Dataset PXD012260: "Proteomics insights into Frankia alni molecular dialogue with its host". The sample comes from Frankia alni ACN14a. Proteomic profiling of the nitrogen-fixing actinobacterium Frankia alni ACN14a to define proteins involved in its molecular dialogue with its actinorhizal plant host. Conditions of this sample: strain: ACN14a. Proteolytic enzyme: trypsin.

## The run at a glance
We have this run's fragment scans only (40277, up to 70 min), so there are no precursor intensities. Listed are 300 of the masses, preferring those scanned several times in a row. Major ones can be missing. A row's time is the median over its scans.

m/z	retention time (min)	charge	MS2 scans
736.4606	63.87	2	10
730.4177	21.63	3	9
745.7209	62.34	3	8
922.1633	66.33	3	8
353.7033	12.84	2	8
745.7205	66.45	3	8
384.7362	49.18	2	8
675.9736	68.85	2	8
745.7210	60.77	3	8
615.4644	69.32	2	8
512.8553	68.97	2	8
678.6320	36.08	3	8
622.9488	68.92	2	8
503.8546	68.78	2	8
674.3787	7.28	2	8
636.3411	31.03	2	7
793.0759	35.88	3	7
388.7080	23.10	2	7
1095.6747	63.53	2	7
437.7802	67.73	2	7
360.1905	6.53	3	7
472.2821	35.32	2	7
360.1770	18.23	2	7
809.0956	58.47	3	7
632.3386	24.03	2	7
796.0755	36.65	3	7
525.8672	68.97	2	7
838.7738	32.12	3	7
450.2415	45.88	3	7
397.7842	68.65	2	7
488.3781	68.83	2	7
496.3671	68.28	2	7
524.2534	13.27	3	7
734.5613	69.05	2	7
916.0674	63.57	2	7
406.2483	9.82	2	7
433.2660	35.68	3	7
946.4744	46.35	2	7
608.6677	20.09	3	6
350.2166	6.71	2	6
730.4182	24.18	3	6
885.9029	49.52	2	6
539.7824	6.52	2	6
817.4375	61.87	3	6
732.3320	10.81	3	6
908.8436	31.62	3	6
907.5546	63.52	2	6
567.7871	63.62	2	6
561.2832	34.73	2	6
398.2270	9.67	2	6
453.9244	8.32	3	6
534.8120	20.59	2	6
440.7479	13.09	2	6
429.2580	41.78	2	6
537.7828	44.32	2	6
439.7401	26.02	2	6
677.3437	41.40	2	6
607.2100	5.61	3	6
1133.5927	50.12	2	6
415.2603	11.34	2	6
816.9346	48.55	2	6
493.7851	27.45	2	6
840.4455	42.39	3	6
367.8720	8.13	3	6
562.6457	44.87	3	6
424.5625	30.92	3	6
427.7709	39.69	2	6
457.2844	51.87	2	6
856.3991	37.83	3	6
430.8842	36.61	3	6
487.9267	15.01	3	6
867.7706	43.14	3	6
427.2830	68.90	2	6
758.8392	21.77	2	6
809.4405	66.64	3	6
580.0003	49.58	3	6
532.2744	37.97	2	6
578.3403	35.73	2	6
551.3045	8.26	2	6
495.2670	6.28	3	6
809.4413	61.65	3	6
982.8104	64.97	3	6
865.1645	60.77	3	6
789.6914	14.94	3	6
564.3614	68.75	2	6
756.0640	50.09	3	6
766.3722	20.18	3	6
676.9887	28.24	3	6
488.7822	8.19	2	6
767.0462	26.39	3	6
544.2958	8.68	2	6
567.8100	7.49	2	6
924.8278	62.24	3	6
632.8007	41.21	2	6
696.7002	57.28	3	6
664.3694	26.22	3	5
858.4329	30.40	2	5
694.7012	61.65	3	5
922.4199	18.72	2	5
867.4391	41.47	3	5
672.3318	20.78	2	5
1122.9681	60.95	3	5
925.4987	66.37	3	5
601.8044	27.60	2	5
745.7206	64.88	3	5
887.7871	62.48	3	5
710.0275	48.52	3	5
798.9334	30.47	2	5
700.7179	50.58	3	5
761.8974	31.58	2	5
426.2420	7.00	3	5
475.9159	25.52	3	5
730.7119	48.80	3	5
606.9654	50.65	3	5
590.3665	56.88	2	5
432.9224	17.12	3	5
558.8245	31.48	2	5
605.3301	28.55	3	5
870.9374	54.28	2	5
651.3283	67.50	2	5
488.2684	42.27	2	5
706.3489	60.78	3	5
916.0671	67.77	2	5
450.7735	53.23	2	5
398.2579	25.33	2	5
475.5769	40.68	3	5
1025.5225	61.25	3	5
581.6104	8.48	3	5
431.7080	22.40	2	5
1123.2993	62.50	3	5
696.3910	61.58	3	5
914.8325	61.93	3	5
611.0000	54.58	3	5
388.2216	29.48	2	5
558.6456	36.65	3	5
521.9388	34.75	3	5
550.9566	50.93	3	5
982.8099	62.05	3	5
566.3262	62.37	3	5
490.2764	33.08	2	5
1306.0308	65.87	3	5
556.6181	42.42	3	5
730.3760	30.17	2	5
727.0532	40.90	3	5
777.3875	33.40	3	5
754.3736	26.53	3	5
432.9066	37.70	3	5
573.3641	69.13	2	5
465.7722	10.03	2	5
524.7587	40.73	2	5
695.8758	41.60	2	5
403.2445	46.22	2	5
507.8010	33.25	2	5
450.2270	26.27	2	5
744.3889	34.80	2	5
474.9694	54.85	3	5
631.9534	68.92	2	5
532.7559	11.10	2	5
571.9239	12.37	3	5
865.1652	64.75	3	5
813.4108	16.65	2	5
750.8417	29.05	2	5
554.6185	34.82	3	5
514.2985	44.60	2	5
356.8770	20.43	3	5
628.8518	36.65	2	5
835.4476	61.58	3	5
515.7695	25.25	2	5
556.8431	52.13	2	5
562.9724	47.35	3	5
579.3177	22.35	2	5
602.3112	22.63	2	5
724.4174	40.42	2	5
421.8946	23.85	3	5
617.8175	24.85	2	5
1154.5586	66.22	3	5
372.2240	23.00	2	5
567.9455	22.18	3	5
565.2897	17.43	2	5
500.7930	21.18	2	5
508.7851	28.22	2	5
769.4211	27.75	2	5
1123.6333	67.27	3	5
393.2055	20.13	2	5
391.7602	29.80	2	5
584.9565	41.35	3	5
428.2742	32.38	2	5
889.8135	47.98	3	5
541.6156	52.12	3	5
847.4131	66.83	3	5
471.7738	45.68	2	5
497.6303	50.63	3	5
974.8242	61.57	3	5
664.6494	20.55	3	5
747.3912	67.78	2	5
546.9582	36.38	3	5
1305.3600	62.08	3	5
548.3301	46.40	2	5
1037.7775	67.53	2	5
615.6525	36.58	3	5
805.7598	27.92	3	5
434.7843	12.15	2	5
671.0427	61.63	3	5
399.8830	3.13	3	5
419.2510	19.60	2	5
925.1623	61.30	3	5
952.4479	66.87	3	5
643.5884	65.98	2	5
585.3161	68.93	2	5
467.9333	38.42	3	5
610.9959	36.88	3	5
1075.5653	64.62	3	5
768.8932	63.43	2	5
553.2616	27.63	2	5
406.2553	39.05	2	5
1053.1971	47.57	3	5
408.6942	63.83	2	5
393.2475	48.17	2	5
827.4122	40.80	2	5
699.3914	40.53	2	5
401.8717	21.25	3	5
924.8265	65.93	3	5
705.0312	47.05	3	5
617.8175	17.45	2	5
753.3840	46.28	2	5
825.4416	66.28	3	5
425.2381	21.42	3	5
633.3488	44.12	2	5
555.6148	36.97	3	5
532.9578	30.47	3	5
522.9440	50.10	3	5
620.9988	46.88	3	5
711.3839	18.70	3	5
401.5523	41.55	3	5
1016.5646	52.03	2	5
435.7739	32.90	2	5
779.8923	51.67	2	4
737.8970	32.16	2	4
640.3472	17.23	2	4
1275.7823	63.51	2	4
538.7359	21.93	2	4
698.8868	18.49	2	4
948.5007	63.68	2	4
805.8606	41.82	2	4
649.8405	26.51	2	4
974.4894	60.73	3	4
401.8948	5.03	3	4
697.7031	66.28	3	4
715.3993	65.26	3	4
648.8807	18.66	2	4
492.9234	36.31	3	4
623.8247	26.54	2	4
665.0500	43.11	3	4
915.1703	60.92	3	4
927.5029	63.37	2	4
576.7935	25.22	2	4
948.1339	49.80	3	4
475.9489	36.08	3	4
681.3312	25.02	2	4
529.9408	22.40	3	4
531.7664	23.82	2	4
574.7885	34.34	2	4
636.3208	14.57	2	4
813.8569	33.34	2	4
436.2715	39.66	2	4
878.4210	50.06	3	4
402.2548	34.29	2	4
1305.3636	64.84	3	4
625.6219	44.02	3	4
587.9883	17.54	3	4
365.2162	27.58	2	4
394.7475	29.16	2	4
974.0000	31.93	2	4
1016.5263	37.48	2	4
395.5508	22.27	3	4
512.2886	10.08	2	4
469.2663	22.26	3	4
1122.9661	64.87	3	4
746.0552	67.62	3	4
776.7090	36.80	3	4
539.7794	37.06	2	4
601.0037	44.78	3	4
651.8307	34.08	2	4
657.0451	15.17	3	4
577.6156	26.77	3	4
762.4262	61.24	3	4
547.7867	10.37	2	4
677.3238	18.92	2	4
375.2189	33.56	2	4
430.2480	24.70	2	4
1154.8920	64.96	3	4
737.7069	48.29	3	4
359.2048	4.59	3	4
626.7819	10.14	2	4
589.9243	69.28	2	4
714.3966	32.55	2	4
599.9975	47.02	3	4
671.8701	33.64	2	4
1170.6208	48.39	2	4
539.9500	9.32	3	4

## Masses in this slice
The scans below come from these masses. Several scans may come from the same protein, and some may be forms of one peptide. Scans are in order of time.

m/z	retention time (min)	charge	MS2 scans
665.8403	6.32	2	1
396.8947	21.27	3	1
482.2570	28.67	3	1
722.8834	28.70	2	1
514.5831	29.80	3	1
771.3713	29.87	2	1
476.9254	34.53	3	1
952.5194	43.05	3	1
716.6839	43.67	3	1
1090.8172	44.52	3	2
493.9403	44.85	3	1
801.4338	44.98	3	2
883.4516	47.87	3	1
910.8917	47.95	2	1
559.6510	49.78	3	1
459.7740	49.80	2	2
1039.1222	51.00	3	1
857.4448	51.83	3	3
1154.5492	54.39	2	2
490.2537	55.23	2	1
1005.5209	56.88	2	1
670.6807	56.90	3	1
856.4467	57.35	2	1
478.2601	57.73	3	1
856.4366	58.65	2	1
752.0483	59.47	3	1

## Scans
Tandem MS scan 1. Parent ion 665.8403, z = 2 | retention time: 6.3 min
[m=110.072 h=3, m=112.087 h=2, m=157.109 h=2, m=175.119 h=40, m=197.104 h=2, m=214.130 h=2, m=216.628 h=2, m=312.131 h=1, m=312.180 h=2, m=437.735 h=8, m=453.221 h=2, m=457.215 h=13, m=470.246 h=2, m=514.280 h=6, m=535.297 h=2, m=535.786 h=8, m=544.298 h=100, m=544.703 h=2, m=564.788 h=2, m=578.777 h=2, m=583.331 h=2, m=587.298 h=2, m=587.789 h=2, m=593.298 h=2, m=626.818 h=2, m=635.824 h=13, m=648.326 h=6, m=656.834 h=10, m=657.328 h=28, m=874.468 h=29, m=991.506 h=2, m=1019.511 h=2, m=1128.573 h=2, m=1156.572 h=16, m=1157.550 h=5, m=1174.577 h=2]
Fragment annotation: y1 175.119 | y2 312.180 | y4 470.246 | y5 583.331 | y8 874.468 | y8^2 437.735 | y10^2 544.298 | b5 457.215 | b11 1019.511 | b12 1156.572 | b12^2 578.777 | y1-18 157.109 | y4-17 453.221 | y10-18^2 535.297 | y10-17^2 535.786 | y11-17^2 593.298 | a11 991.506 | a12 1128.573 | precursor-18^2 656.834 | precursor-17^2 657.328 | int GR 214.130 | imm(H) 110.072 | imm(R-17) 112.087
Proposed sequence: GADGRPGHLSAHR
ID confidence: 99%
Lower-ranked matches: n/a

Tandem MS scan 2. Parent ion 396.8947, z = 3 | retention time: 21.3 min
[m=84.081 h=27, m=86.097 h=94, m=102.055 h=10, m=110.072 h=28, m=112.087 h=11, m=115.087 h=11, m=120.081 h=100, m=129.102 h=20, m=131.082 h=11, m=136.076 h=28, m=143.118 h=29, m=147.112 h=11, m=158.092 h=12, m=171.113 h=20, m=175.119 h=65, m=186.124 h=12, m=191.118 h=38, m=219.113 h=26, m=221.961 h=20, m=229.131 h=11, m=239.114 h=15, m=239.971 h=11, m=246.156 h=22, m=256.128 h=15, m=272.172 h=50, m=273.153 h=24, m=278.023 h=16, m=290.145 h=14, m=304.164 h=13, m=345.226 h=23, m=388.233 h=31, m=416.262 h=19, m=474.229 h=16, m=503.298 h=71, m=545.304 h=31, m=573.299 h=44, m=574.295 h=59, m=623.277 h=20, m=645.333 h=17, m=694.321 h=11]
Fragment annotation: y1 175.119 | y2 246.156 | y3 345.226 | y4 416.262 | y5 503.298 | b4 474.229 | b5 573.299 | y1-17 158.092 | y2-17 229.131 | a5 545.304 | imm(L/I) 86.097 | imm(E) 102.055 | imm(R-17) 112.087
Proposed sequence: TSREVISAVAR
ID confidence: 99%
Lower-ranked matches: n/a

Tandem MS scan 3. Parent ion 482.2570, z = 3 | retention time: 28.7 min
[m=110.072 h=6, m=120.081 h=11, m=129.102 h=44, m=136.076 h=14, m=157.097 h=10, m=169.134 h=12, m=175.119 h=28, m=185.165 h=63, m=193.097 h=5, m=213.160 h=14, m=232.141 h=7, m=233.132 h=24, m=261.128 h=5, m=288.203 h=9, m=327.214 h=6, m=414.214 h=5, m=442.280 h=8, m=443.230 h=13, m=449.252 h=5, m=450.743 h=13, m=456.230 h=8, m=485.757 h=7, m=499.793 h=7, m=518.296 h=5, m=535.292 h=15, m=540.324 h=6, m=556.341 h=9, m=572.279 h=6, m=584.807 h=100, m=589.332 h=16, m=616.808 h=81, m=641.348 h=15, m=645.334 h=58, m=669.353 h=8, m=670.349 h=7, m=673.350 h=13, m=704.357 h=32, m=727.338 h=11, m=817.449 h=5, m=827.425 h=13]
Fragment annotation: y1 175.119 | y11^2 616.808 | y12^2 673.350 | b2 213.160 | y4-64 442.280 | y11-64^2 584.807 | y12-64^2 641.348 | a2 185.165
Proposed sequence: VIGVDRSPDM(+15.99)LAR
ID confidence: 90%
Lower-ranked matches: n/a

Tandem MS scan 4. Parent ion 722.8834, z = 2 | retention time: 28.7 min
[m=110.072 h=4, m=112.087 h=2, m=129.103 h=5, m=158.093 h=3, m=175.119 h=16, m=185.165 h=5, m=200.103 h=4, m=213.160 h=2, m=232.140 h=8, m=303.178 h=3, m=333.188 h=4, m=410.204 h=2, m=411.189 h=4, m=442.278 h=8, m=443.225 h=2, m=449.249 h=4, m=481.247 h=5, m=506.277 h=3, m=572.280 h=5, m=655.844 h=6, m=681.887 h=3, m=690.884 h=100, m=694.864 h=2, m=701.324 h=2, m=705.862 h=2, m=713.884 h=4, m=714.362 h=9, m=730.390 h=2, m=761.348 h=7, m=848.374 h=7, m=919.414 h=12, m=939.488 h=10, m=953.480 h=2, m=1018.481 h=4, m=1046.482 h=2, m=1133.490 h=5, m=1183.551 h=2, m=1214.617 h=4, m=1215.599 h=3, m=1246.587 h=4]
Fragment annotation: y1 175.119 | y4 506.277 | y8^2 481.247 | b2 213.160 | b9 939.488 | y1-17 158.093 | y4-64 442.278 | y6-17 701.324 | y8-64^2 449.249 | a2 185.165 | precursor-64^2 690.884 | precursor-18^2 713.884 | precursor-17^2 714.362 | imm(R-17) 112.087
Proposed sequence: VIGVDRSPDM(+15.99)LAR
ID confidence: 90%
Lower-ranked matches: n/a

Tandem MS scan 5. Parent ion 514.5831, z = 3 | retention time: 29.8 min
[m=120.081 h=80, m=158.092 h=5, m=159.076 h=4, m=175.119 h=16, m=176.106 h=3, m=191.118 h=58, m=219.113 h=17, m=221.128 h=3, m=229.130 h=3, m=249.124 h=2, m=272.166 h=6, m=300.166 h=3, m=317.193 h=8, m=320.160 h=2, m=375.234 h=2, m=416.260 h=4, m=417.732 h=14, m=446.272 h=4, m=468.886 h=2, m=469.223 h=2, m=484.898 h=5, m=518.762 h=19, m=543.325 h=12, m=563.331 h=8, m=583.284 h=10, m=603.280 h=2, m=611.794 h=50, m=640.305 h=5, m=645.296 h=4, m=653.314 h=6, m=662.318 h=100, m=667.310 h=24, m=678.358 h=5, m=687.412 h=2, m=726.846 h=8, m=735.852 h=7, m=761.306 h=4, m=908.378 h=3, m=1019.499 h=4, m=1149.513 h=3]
Fragment annotation: y1 175.119 | y3 317.193 | y4 416.260 | y5 563.331 | y6 678.358 | y7^2 417.732 | y9^2 518.762 | y10^2 583.284 | y11^2 611.794 | y12^2 662.318 | y13^2 735.852 | b2 219.113 | b3 320.160 | y1-17 158.092 | y2-17 229.130 | y3-17 300.166 | y9-17 1019.499 | y11-17^2 603.280 | y12-18^2 653.314 | y13-18^2 726.846 | a2 191.118 | int TG 159.076 | int FT-28 221.128 | int FT 249.124 | imm(F) 120.081
Proposed sequence: AFTGESDRDFVAAR
ID confidence: 99%
Lower-ranked matches: n/a

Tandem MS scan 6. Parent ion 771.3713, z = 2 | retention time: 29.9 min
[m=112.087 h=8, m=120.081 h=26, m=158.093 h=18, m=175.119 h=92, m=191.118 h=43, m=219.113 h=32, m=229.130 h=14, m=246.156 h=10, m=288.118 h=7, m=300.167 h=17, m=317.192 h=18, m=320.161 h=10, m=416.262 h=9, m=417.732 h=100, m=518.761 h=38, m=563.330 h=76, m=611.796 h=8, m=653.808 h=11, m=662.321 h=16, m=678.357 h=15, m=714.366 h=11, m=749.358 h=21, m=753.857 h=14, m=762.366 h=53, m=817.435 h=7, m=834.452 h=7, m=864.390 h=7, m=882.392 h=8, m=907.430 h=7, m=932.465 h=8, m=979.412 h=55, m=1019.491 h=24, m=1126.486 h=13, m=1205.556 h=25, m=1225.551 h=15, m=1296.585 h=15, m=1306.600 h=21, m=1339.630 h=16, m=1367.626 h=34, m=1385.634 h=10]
Same neutral mass as scan 5, at another charge and at about the same time. Shared peaks include scan 5's y3, y4, y5, y6, y7^2, y9^2, y11^2 and y12^2.
Fragment annotation: y1 175.119 | y2 246.156 | y3 317.192 | y4 416.262 | y5 563.330 | y6 678.357 | y7 834.452 | y7^2 417.732 | y9^2 518.761 | y11^2 611.796 | y12^2 662.321 | b2 219.113 | b3 320.161 | b8 864.390 | b9 979.412 | b10 1126.486 | b11 1225.551 | b12 1296.585 | b13 1367.626 | y1-17 158.093 | y2-17 229.130 | y3-17 300.167 | y7-17 817.435 | y8-17 932.465 | y9-17 1019.491 | y11-17 1205.556 | y12-17 1306.600 | y12-17^2 653.808 | a2 191.118 | a13 1339.630 | precursor-18^2 762.366 | int TGE 288.118 | imm(R-17) 112.087 | imm(F) 120.081
Proposed sequence: AFTGESDRDFVAAR
ID confidence: 99%
Lower-ranked matches: n/a

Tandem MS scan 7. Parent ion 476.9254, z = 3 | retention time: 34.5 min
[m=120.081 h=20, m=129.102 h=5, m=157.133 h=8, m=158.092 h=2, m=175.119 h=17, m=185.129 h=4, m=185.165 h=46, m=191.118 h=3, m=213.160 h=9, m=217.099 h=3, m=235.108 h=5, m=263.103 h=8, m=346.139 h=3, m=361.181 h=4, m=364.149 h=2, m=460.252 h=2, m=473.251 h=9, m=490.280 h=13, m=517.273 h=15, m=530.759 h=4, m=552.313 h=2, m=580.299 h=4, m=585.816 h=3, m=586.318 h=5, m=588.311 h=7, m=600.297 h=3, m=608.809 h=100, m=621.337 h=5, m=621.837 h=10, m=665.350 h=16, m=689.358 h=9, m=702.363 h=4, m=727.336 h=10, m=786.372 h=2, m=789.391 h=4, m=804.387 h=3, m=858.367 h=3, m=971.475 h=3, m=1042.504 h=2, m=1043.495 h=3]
Compared with scan 3, this peptide measures about 15.99 Da lighter. Recurring here: scan 3's b2 and y1. Shifted by that mass, divided by the ion's charge: that scan's y11^2 to 608.809, y12^2 to 665.350.
Fragment annotation: y1 175.119 | y4 490.280 | y6 702.363 | y7 789.391 | y8^2 473.251 | y9^2 530.759 | y10^2 580.299 | y11^2 608.809 | y12^2 665.350 | b2 213.160 | y1-17 158.092 | y9-18 1042.504 | y9-17 1043.495 | y11-17^2 600.297 | a2 185.165 | int LA-28 157.133 | int LA 185.129
Proposed sequence: VIGVDRSPDMLAR
ID confidence: 99%
Lower-ranked matches: n/a

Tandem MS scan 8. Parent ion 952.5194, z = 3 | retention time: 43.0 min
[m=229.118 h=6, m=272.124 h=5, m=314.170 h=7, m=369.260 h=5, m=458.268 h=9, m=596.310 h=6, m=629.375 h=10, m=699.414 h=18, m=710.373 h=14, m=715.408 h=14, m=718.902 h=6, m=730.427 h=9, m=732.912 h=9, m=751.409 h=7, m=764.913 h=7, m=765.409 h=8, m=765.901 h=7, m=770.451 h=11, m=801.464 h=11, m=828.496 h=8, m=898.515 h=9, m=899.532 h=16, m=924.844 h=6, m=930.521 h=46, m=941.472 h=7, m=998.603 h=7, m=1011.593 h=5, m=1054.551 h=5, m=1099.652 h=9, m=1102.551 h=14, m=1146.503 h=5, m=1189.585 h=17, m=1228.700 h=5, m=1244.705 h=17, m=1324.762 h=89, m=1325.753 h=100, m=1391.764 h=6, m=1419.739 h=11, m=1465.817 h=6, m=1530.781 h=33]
Fragment annotation: y4 458.268 | y7 715.408 | y8 828.496 | y9 899.532 | y10 998.603 | y11 1099.652 | y12 1228.700 | y13 1325.753 | b3 369.260 | b12 1244.705 | b13 1391.764 | b14^2 764.913 | b7-18 699.414 | precursor-64^3 930.521 | b14^2+i 765.409
Proposed sequence: VLRPGGHLVISDM(+15.99)HPETVALGSIPSVR via the M+2 peak
ID confidence: 85%
Lower-ranked matches: n/a

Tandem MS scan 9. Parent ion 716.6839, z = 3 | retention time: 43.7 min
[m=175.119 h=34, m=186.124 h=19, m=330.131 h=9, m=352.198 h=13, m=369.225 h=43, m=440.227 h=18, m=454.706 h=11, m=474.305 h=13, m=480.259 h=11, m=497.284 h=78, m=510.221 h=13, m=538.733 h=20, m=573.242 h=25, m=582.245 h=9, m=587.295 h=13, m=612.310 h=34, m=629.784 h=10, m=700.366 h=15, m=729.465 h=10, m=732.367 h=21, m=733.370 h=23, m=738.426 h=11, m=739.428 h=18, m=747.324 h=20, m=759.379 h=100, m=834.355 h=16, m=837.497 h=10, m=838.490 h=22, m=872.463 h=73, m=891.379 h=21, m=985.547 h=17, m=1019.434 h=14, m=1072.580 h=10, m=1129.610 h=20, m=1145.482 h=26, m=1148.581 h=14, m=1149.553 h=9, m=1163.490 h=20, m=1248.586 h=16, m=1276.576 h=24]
Fragment annotation: y1 175.119 | y3 369.225 | y4 497.284 | y5 612.310 | y6 759.379 | y7 872.463 | y8 985.547 | y9 1072.580 | y10 1129.610 | b4 440.227 | b5 587.295 | b6 747.324 | b7 834.355 | b8 891.379 | b9 1019.434 | b9^2 510.221 | b10^2 538.733 | b11 1163.490 | b11^2 582.245 | b12 1276.576 | y3-17 352.198 | y4-17 480.259 | b11-18 1145.482 | b11-18^2 573.242 | b12-18^2 629.784 | a12 1248.586
Proposed sequence: RPADFC(+57.02)SGQGSLIFDQPPR
ID confidence: 99%
Lower-ranked matches: n/a

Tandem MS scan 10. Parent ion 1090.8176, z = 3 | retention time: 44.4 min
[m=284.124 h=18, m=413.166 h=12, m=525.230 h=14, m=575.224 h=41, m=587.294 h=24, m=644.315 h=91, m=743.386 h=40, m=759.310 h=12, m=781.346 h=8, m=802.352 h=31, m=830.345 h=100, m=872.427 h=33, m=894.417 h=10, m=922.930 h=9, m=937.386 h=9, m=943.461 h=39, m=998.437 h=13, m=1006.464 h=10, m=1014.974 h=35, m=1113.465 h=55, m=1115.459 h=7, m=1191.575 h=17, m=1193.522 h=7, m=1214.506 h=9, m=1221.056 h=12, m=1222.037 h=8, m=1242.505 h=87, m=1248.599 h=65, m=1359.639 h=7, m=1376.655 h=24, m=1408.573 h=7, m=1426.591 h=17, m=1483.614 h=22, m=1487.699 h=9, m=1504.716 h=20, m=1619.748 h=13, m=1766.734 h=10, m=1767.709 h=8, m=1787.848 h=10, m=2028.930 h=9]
Fragment annotation: y4 587.294 | y5 644.315 | y6 743.386 | y7 872.427 | y8 943.461 | y10 1191.575 | y11 1248.599 | y12 1376.655 | y13 1504.716 | y14 1619.748 | y16 1787.848 | y16^2 894.417 | y17^2 922.930 | y19 2028.930 | y19^2 1014.974 | y23^2 1221.056 | b4 575.224 | b6 759.310 | b7 830.345 | b9 998.437 | b10 1113.465 | b11 1242.505 | b13 1426.591 | b14 1483.614 | b17 1766.734 | y12-17 1359.639 | y13-17 1487.699 | y19-17^2 1006.464 | b13-18 1408.573 | a7 802.352 | a11 1214.506 | int PAD 284.124 | int PADE 413.166 | int PSGPAD 525.230
Proposed sequence: RC(+57.02)EEPSAPADEPSGPADQQGTFAEVGPWER
ID confidence: 99%
Lower-ranked matches: n/a

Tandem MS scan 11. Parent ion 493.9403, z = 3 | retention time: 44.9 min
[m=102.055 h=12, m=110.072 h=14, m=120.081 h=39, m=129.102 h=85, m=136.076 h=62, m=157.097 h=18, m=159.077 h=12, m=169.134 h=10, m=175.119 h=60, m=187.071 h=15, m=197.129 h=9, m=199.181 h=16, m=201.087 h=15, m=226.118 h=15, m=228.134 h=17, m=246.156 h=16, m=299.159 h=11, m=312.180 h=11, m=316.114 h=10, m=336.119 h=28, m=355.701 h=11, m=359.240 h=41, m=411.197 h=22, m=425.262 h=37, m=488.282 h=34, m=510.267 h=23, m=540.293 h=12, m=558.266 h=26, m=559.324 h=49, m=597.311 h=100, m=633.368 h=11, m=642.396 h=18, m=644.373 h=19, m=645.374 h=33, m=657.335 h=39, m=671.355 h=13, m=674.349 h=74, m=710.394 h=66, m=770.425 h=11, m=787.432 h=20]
Fragment annotation: y1 175.119 | y2 312.180 | y3 425.262 | y4 540.293 | y5 597.311 | y5^2 299.159 | y6 710.394 | y6^2 355.701 | b2 197.129 | b5 510.267 | b6 657.335 | b7 770.425 | a2 169.134 | int PQGQ 411.197 | int PQGQF 558.266 | int PQGQFL 671.355 | imm(H) 110.072 | imm(F) 120.081
Proposed sequence: VPQGQFLLGDLHR
ID confidence: 99%
Lower-ranked matches: n/a
Likely interfering peptide: GVYGDAEIDAELAR, charge 3, m/z 493.58; its peaks: b2 157.097 | y2 246.156 | y3 359.240 | y4 488.282 | y5 559.324 | y6 674.349 | y7 787.432

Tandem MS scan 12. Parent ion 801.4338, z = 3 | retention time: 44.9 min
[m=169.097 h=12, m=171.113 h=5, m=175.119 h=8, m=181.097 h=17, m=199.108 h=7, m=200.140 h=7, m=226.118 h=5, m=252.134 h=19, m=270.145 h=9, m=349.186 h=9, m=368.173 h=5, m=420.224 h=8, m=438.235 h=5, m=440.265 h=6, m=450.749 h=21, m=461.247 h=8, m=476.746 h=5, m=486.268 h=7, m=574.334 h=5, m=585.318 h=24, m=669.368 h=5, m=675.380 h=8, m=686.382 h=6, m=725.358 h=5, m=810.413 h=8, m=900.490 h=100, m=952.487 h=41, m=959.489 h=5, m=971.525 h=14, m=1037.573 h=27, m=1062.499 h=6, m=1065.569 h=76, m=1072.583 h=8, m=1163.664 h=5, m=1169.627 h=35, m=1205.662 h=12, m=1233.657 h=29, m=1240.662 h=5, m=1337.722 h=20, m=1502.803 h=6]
Fragment annotation: y1 175.119 | y5 461.247 | y6 574.334 | y7 675.380 | y10 900.490 | y10^2 450.749 | y11 971.525 | y11^2 486.268 | y12 1072.583 | y13 1169.627 | y13^2 585.318 | y14 1240.662 | y15 1337.722 | y15^2 669.368 | b7 810.413 | b9 952.487 | b9^2 476.746 | b10 1065.569 | b12 1233.657 | b15 1502.803 | a2 200.140 | a10 1037.573 | a12 1205.662 | int PA 169.097 | int PT-28 171.113 | int PT-18 181.097 | int PT 199.108 | int APG 226.118 | int APT-18 252.134 | int APT 270.145 | int PAPTA 438.235
Proposed sequence: NLVDRPDAAIPAPTAPGATLTGAGR
ID confidence: 99%
Lower-ranked matches: n/a

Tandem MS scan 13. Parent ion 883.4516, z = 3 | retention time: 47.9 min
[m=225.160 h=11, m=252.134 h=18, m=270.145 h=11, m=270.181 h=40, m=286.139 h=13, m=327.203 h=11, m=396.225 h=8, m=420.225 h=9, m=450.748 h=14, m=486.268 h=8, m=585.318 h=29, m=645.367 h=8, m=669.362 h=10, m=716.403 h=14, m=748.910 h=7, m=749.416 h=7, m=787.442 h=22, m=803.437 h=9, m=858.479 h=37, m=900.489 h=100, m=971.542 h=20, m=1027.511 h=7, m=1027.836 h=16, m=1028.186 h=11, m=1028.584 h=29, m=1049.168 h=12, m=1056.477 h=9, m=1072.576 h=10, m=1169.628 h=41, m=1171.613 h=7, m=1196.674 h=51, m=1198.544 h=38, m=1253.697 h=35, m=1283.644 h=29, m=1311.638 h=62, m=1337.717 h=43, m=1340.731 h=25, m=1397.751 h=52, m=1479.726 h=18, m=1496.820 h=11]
Against scan 12, this peptide measures about 246.05 Da heavier. Recurring here: scan 12's y10, y10^2, y11^2, y12, y13, y13^2, y15 and y15^2. Moved by the same mass: that scan's b7 to 1056.477 (b9 here), b9 to 1198.544 (b11 here), b10 to 1311.638 (b12 here), b12 to 1479.726 (b14 here).
Fragment annotation: y9 803.437 | y10 900.489 | y10^2 450.748 | y11^2 486.268 | y12 1072.576 | y13 1169.628 | y13^2 585.318 | y15 1337.717 | y15^2 669.362 | b9 1056.477 | b11 1198.544 | b12 1311.638 | b14 1479.726 | a12 1283.644 | int APT-18 252.134 | int APT 270.145 | int NLV 327.203
Proposed sequence: MDNLVDRPDAAIPAPTAPGATLTGAGR
ID confidence: 90%
Lower-ranked matches: n/a

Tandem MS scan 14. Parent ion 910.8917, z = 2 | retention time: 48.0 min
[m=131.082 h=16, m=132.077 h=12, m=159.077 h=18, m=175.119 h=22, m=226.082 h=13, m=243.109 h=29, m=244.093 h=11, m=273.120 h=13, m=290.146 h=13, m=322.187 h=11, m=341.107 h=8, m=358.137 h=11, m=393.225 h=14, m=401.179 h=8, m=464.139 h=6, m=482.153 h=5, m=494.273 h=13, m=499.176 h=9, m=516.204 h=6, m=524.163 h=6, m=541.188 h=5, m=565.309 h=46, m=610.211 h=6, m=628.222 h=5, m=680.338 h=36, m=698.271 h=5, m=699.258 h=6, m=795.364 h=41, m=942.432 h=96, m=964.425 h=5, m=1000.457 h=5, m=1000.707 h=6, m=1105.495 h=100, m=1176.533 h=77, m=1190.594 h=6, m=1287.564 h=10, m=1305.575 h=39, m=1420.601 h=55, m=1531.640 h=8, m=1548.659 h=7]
Fragment annotation: y1 175.119 | y2 322.187 | y3 393.225 | y4 494.273 | y5 565.309 | y6 680.338 | y7 795.364 | y8 942.432 | y9 1105.495 | y10 1176.533 | y11 1305.575 | y12 1420.601 | y13 1548.659 | b2 159.077 | b3 273.120 | b4 401.179 | b5 516.204 | y11-18 1287.564 | y13-17 1531.640 | b5-17 499.176 | b6-17 628.222 | b7-18 698.271 | b7-17 699.258 | a2 131.082 | int NQ 243.109 | int QD 244.093 | int NQD 358.137
Proposed sequence: SANQDEAYFDDATAFR
ID confidence: 99%
Lower-ranked matches: n/a

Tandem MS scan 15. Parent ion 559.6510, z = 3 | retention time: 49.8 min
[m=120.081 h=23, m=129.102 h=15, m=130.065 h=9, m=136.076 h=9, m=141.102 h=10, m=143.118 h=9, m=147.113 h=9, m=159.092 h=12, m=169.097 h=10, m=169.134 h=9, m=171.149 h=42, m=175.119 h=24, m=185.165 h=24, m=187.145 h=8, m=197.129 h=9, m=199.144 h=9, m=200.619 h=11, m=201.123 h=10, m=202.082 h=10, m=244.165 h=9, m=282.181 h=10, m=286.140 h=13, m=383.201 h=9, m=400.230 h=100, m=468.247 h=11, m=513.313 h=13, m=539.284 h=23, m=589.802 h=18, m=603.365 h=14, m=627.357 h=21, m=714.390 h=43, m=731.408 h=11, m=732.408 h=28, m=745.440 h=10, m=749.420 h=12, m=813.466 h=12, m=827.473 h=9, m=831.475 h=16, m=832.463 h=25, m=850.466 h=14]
Fragment annotation: y1 175.119 | y4 400.230 | y4^2 200.619 | y5 513.313 | y6 627.357 | y7 714.390 | y8 827.473 | b2 169.097 | b3 282.181 | b6 539.284 | b8 749.420 | b9 850.466 | y4-17 383.201 | b8-18 731.408 | b9-18 832.463 | a2 141.102 | int IS 201.123 | int SN 202.082 | int PLAGE 468.247
Proposed sequence: APLAGEPLTISNIPAGR
ID confidence: 99%
Lower-ranked matches: n/a

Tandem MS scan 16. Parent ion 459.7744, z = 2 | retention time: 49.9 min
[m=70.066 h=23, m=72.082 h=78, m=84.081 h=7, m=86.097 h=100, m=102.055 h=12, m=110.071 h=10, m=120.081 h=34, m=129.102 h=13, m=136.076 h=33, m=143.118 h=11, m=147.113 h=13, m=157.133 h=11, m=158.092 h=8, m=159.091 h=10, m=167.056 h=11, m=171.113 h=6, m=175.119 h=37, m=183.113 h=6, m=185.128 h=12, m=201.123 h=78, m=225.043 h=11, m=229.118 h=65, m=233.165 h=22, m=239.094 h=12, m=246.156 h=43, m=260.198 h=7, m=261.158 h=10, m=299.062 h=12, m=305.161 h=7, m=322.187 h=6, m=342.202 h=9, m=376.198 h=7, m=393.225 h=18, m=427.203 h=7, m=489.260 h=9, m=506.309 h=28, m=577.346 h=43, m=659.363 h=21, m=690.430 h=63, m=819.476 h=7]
Fragment annotation: y1 175.119 | y2 322.187 | y3 393.225 | y4 506.309 | y5 577.346 | y6 690.430 | y7 819.476 | b2 229.118 | b3 342.202 | y1-17 158.092 | y2-17 305.161 | y3-17 376.198 | a2 201.123 | int LA-28 157.133 | int LA 185.128 | imm(V) 72.082 | imm(L/I) 86.097 | imm(E) 102.055 | imm(F) 120.081
Proposed sequence: VELAIAFR
ID confidence: 99%
Lower-ranked matches: n/a

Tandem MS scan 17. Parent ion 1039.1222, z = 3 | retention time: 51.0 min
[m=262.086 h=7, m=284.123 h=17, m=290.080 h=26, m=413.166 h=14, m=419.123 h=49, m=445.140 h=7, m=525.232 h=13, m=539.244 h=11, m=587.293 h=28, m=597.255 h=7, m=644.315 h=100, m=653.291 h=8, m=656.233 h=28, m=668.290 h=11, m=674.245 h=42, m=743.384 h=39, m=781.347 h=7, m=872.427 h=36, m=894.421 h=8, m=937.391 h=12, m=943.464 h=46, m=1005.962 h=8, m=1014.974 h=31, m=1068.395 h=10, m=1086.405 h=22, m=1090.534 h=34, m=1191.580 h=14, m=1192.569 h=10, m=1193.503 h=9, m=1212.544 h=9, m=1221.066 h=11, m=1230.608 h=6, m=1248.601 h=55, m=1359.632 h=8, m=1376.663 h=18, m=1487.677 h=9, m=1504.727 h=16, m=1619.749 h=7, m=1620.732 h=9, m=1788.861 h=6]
Fragment annotation: y4 587.293 | y5 644.315 | y6 743.384 | y7 872.427 | y8 943.464 | y9 1090.534 | y10 1191.580 | y11 1248.601 | y12 1376.663 | y13 1504.727 | y14 1619.749 | y16^2 894.421 | y19^2 1014.974 | y23^2 1221.066 | b2 290.080 | b3 419.123 | b6 674.245 | b10 1086.405 | y12-17 1359.632 | y19-18^2 1005.962 | y23-17^2 1212.544 | b6-18 656.233 | b10-18 1068.395 | a2 262.086 | int PAD 284.123 | int PADE 413.166 | int PSGPAD 525.232 | int PSAPAD 539.244 | int PADEPS 597.255
Proposed sequence: C(+57.02)EEPSAPADEPSGPADQQGTFAEVGPWER via the M+1 peak
ID confidence: 99%
Lower-ranked matches: n/a

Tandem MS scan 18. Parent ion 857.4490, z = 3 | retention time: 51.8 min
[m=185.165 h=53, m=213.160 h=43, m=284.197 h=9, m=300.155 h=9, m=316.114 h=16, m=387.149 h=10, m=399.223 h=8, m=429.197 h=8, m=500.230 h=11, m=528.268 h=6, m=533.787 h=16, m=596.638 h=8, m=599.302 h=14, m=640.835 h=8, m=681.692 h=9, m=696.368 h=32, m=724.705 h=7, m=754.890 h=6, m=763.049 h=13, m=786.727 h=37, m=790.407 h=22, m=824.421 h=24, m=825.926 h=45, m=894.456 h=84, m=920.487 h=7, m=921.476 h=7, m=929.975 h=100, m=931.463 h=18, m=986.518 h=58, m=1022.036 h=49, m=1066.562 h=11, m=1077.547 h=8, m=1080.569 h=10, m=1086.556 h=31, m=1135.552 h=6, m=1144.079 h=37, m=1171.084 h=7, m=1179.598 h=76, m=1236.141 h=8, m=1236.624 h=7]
Fragment annotation: y6 696.368 | y9 1066.562 | y9^2 533.787 | y11^2 640.835 | y13^2 754.890 | y14^2 790.407 | y15^2 825.926 | y16^2 894.456 | y17^2 929.975 | y18^2 986.518 | y19^2 1022.036 | y20^2 1086.556 | y21^2 1144.079 | y21^3 763.049 | y22^2 1179.598 | y22^3 786.727 | y23^2 1236.141 | y23^3 824.421 | b2 213.160 | b3 284.197 | b4 399.223 | b5 528.268 | b6 599.302 | b9 920.487 | y20-18^2 1077.547 | y21-17^2 1135.552 | y22-17^2 1171.084 | a2 185.165 | int LAD 300.155 | int ADE 316.114 | int ADEA 387.149 | int LADE 429.197
Proposed sequence: VLADEALAHAAVEVDRVDTVTGYR
ID confidence: 99%
Lower-ranked matches: n/a

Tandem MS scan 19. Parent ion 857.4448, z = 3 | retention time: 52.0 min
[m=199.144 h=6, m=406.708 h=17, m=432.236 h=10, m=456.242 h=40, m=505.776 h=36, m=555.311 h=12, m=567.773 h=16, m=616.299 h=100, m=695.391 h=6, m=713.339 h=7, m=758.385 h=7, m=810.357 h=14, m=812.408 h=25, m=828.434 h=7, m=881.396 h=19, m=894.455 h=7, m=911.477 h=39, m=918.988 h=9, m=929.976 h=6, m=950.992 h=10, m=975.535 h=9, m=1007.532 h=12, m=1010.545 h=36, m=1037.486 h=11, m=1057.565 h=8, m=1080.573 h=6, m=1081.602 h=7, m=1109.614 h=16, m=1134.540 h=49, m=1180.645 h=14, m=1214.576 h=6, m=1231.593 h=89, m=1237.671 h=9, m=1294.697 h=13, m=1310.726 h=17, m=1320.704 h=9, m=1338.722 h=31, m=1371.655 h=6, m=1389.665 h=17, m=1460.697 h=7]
Fragment annotation: y7 810.357 | y8 881.396 | y10 1037.486 | y11 1134.540 | y11^2 567.773 | y12 1231.593 | y12^2 616.299 | y14 1389.665 | y15 1460.697 | b6 713.339 | b7 812.408 | b7^2 406.708 | b8 911.477 | b8^2 456.242 | b9 1010.545 | b9^2 505.776 | b10 1109.614 | b10^2 555.311 | b11 1180.645 | b12 1237.671 | b13 1338.722 | y12-17 1214.576 | y14-18 1371.655 | b8-17 894.455 | b13-18 1320.704 | a13 1310.726 | int VV 199.144
Proposed sequence: C(+57.02)RPGELVVVVAGTPPGVAGMTNTMR via the M+1 peak
ID confidence: 90%
Lower-ranked matches: n/a

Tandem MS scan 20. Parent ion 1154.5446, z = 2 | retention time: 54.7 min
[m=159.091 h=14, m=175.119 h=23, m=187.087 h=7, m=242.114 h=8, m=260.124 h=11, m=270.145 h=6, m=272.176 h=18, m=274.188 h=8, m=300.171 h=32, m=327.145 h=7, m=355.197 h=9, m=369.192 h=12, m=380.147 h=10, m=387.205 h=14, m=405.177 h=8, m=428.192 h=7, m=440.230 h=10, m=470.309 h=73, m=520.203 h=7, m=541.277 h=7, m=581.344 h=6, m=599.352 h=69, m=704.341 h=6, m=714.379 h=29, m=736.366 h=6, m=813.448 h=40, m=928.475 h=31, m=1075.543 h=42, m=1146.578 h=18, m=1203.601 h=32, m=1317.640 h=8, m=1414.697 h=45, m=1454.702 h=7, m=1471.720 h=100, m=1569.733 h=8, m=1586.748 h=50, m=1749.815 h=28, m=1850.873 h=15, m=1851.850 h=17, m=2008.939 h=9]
Fragment annotation: y1 175.119 | y2 274.188 | y4 470.309 | y5 599.352 | y6 714.379 | y7 813.448 | y8 928.475 | y9 1075.543 | y10 1146.578 | y11 1203.601 | y12 1317.640 | y13 1414.697 | y14 1471.720 | y14^2 736.366 | y15 1586.748 | y16 1749.815 | y17 1850.873 | y19 2008.939 | b2 300.171 | b3 387.205 | y5-18 581.344 | y14-17 1454.702 | y15-17 1569.733 | b3-18 369.192 | b4-18 440.230 | b5-18 541.277 | b6-18 704.341 | a2 272.176 | int SAT-18 242.114 | int SAT 260.124 | int TYD 380.147 | imm(W) 159.091
Proposed sequence: LWSATYDGPNGAFDVDEPVVR
ID confidence: 99%
Lower-ranked matches: n/a

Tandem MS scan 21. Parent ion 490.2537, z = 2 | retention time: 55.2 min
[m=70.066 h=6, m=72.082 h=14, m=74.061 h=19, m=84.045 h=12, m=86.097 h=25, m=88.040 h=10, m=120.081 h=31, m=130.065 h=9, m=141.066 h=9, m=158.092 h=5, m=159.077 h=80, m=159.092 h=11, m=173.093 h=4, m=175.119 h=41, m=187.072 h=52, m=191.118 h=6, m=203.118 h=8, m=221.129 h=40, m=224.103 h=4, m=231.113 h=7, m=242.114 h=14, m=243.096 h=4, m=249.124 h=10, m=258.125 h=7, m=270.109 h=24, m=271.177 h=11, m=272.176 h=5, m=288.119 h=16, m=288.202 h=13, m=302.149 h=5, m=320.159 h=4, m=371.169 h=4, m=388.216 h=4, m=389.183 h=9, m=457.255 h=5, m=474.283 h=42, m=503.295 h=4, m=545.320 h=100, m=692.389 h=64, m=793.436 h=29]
Fragment annotation: y1 175.119 | y2 288.202 | y3 474.283 | y4 545.320 | y5 692.389 | y6 793.436 | b2 187.072 | b3 288.119 | y1-17 158.092 | y2-17 271.177 | y3-17 457.255 | y6-18^2 388.216 | b3-18 270.109 | a1 88.040 | a2 159.077 | int AT 173.093 | int TF-28 221.129 | int TF-18 231.113 | int TF 249.124 | int AW 258.125 | int ATF-18 302.149 | int ATF 320.159 | imm(T) 74.061 | imm(L/I) 86.097 | imm(F) 120.081 | imm(W) 159.092
Proposed sequence: DATFAWLR
ID confidence: 99%
Lower-ranked matches: n/a

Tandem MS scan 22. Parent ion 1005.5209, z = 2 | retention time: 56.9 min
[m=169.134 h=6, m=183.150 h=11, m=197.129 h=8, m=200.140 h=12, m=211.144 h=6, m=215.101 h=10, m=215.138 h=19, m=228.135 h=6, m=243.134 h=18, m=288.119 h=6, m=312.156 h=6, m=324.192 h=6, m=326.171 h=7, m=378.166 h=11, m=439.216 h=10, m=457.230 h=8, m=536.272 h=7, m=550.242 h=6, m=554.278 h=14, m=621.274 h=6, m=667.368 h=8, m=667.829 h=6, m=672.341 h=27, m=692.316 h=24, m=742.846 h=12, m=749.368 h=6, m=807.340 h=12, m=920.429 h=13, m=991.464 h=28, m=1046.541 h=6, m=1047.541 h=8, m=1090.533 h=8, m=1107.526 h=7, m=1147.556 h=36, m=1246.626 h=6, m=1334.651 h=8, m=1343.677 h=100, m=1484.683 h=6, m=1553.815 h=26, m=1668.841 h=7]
Fragment annotation: y5 550.242 | y6 621.274 | y7 692.316 | y8 807.340 | y9 920.429 | y10 991.464 | y11 1090.533 | y12 1147.556 | y13 1246.626 | y14 1343.677 | y14^2 672.341 | y16 1553.815 | y17 1668.841 | b2 243.134 | b4 457.230 | b5 554.278 | b6 667.368 | b3-18 324.192 | b4-18 439.216 | b5-18 536.272 | a2 215.138 | int PV-28 169.134 | int PL-28 183.150 | int PV 197.129 | int PL 211.144 | int VD 215.101 | int GVA 228.135 | int VDP 312.156 | int DPL 326.171
Proposed sequence: EIVDPLPVGVALDAAC(+57.02)GTGR
ID confidence: 99%
Lower-ranked matches: n/a

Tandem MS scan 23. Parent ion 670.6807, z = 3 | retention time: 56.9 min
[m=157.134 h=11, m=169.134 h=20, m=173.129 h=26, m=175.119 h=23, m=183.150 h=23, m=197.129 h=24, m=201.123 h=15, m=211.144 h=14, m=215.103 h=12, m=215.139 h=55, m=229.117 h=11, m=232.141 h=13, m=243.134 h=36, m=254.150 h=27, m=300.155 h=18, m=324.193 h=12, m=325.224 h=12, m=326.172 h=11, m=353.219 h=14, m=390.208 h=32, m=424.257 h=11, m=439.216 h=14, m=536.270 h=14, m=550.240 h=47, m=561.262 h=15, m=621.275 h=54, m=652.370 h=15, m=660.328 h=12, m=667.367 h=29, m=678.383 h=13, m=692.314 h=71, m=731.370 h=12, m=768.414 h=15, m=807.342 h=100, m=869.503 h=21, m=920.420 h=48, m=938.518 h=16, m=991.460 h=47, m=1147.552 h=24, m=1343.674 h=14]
Same neutral mass as scan 22, at another charge and at about the same time. The peaks in common include scan 22's y5, y6, y7, y8, y9, y10, y12 and y14.
Fragment annotation: y1 175.119 | y2 232.141 | y4 390.208 | y5 550.240 | y6 621.275 | y7 692.314 | y8 807.342 | y9 920.420 | y10 991.460 | y12 1147.552 | y14 1343.674 | b2 243.134 | b6 667.367 | b3-18 324.193 | b4-18 439.216 | b5-18 536.270 | a2 215.139 | int PV-28 169.134 | int PL-28 183.150 | int PV 197.129 | int LD-28 201.123 | int PL 211.144 | int VD 215.103 | int LD 229.117 | int PVG 254.150 | int ALD 300.155 | int DPL 326.172 | int PVGV 353.219 | int PVGVA 424.257
Proposed sequence: EIVDPLPVGVALDAAC(+57.02)GTGR
ID confidence: 99%
Lower-ranked matches: n/a
Likely interfering peptide: IELVEALTVGQQAVGEAER, charge 3, m/z 671.36; its peaks: y5 561.262 | y6 660.328 | y7 731.370 | b8 869.503

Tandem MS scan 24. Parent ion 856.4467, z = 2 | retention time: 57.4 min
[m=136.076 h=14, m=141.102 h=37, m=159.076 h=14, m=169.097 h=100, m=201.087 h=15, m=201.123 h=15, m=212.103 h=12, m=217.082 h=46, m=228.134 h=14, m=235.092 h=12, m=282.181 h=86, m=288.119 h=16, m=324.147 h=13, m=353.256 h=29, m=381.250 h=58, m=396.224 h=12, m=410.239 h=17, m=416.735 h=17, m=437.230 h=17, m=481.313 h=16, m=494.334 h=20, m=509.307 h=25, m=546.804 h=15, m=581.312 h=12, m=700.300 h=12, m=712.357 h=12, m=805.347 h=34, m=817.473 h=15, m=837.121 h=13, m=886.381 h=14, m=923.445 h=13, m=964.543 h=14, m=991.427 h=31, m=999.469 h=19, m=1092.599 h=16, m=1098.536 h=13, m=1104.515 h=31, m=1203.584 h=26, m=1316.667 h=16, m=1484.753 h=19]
Fragment annotation: y2 235.092 | y7 805.347 | y8 991.427 | y9 1104.515 | y10 1203.584 | y11 1316.667 | y13 1484.753 | b3 228.134 | b5 396.224 | b6 509.307 | y2-18 217.082 | y3-18 288.119 | a6 481.313 | int PAL 282.181 | int VPAL 381.250 | int IWH 437.230 | int PALVI 494.334
Proposed sequence: AGVPALVIWHFQSAES
ID confidence: 90%
Lower-ranked matches: n/a

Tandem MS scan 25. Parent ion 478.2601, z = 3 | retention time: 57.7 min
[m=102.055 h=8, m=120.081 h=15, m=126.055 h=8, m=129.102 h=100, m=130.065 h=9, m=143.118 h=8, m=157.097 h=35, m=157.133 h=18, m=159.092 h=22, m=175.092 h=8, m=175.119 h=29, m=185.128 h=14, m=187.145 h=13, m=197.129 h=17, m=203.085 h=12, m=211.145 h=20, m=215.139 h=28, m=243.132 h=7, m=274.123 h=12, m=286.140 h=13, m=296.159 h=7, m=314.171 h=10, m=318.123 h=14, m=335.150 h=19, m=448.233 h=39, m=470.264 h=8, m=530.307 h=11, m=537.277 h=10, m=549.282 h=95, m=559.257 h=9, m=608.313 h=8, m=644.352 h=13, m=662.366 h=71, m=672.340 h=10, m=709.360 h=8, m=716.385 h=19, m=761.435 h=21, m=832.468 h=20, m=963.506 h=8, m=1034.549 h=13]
Fragment annotation: y1 175.119 | y2 335.150 | y3 448.233 | y4 549.282 | y5 662.366 | y6 761.435 | y7 832.468 | y8 963.506 | y9 1034.549 | b2 157.097 | b3 286.140 | b5 470.264 | b7 672.340 | y2-17 318.123 | y5-18 644.352 | a2 129.102 | int IA-28 157.133 | int AM-28 175.092 | int IA 185.128 | int LT-28 187.145 | int LT-18 197.129 | int AM 203.085 | int LT 215.139 | int EI 243.132 | int LC(+57.02) 274.123 | int EIA-18 296.159 | int EIA 314.171 | imm(E) 102.055
Proposed sequence: GVEIAMAVLTLC(+57.02)R
ID confidence: 99%
Lower-ranked matches: n/a

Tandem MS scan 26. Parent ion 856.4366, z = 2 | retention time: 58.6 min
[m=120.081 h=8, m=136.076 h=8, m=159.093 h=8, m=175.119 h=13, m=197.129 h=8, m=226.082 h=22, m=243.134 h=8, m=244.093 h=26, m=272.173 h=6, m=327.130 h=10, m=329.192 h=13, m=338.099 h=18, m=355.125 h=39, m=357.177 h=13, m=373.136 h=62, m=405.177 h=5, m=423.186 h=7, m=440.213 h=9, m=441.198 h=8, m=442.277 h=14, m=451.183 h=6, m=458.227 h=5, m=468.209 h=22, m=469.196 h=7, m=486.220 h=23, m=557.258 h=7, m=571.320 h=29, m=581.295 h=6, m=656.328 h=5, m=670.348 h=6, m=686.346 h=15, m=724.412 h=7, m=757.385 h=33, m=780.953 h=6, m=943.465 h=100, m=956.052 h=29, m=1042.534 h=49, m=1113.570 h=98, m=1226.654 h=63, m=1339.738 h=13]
Fragment annotation: y1 175.119 | y2 272.173 | y3 329.192 | y4 442.277 | y5 571.320 | y6 686.346 | y7 757.385 | y8 943.465 | y9 1042.534 | y10 1113.570 | y11 1226.654 | y12 1339.738 | b2 244.093 | b3 373.136 | b4 486.220 | b6 670.348 | b2-18 226.082 | b3-18 355.125 | b4-18 468.209 | b4-17 469.196 | b5-18 581.295 | a4 458.227 | int EI 243.134 | int NEI 357.177 | imm(W) 159.093
Proposed sequence: ENEIIAVWADELGPR
ID confidence: 99%
Lower-ranked matches: n/a

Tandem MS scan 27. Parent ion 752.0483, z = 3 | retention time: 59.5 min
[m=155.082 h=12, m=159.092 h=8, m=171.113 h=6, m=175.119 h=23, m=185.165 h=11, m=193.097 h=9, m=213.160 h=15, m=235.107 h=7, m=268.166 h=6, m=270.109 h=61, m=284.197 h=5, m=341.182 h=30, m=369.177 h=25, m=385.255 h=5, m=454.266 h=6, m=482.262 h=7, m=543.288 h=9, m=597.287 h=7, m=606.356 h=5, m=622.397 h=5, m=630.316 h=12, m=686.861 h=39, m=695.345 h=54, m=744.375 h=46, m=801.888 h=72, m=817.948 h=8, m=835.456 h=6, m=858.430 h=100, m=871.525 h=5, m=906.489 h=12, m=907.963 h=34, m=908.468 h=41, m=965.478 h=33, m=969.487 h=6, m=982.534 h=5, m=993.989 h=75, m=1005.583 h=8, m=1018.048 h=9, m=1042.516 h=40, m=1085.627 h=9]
Fragment annotation: y1 175.119 | y5 543.288 | y10^2 630.316 | y11^2 686.861 | y12^2 744.375 | y13^2 801.888 | y14^2 858.430 | y15^2 907.963 | y16^2 965.478 | y17^2 993.989 | y18^2 1042.516 | y18^3 695.345 | b2 171.113 | b3 268.166 | y8-17 969.487 | int PG 155.082 | int VL-28 185.165 | int VL 213.160 | int PGD 270.109 | int PGDV 369.177 | int PGDVL 482.262 | int PGDVLD 597.287 | imm(W) 159.092 | y15^2+i 908.468
Proposed sequence: GLPGDVLDDLSWWTRPAAER
ID confidence: 99%
Lower-ranked matches: n/a

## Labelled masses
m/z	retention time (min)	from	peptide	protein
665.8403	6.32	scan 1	GADGRPGHLSAHR	Methyltransferase (Q0RFT6)
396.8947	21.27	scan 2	TSREVISAVAR	Cytochrome P450 (Q0RF43)
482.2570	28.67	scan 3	VIGVDRSPDM(+15.99)LAR	Methyltransferase (Q0RFT6)
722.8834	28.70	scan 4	VIGVDRSPDM(+15.99)LAR	Methyltransferase (Q0RFT6)
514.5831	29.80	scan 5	AFTGESDRDFVAAR	Methyltransferase (Q0RFT6)
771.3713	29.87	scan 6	AFTGESDRDFVAAR	Methyltransferase (Q0RFT6)
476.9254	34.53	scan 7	VIGVDRSPDMLAR	Methyltransferase (Q0RFT6)
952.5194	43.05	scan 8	VLRPGGHLVISDM(+15.99)HPETVALGSIPSVR via the M+2 peak	Methyltransferase (Q0RFT6)
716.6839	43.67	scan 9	RPADFC(+57.02)SGQGSLIFDQPPR	Cytochrome P450 (Q0RF43)
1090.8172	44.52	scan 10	RC(+57.02)EEPSAPADEPSGPADQQGTFAEVGPWER	Methyltransferase (Q0RFT6)
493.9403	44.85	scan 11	VPQGQFLLGDLHR	Methyltransferase (Q0RFT6)
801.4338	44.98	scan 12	NLVDRPDAAIPAPTAPGATLTGAGR	Chorismate mutase domain-containing protein (Q0RCY2)
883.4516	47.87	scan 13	MDNLVDRPDAAIPAPTAPGATLTGAGR	Chorismate mutase domain-containing protein (Q0RCY2)
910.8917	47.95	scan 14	SANQDEAYFDDATAFR	Cytochrome P450 (Q0RF43)
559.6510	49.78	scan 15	APLAGEPLTISNIPAGR	Chorismate mutase domain-containing protein (Q0RCY2)
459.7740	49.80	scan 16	VELAIAFR	Cytochrome P450 (Q0RF43)
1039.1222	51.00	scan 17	C(+57.02)EEPSAPADEPSGPADQQGTFAEVGPWER via the M+1 peak	Methyltransferase (Q0RFT6)
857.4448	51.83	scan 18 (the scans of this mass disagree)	VLADEALAHAAVEVDRVDTVTGYR	Methyltransferase (Q0RFT6)
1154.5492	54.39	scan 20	LWSATYDGPNGAFDVDEPVVR	Methyltransferase (Q0RFT6)
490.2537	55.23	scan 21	DATFAWLR	Cytochrome P450 (Q0RF43)
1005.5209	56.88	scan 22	EIVDPLPVGVALDAAC(+57.02)GTGR	Methyltransferase (Q0RFT6)
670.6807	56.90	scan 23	EIVDPLPVGVALDAAC(+57.02)GTGR	Methyltransferase (Q0RFT6)
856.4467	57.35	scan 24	AGVPALVIWHFQSAES	Methyltransferase (Q0RFT6)
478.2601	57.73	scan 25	GVEIAMAVLTLC(+57.02)R	Chorismate mutase domain-containing protein (Q0RCY2)
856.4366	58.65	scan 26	ENEIIAVWADELGPR	Chorismate mutase domain-containing protein (Q0RCY2)
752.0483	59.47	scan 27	GLPGDVLDDLSWWTRPAAER	Cytochrome P450 (Q0RF43)

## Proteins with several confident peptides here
- Scans 1, 3, 4, 5, 6, 7, 8, 10, 11, 17, 18, 20, 22, 23 and 24: 11 peptides of Methyltransferase (FRAAL5015, Q0RFT6). These scans cover residues 3-16, 23-87, 99-111, 116-128, 161-200, 219-248 and 266-281 of its 281 residues.
- Scans 2, 9, 14, 16, 21 and 27: 6 peptides of Cytochrome P450 (FRAAL5275, Q0RF43). These scans cover residues 6-33, 70-88, 130-140, 334-349 and 376-383 of its 423 residues.
- Scans 12, 13, 15, 25 and 26: 5 peptides of Chorismate mutase domain-containing protein (FRAAL6068, Q0RCY2). These scans cover residues 1-44 and 85-112 of its 118 residues.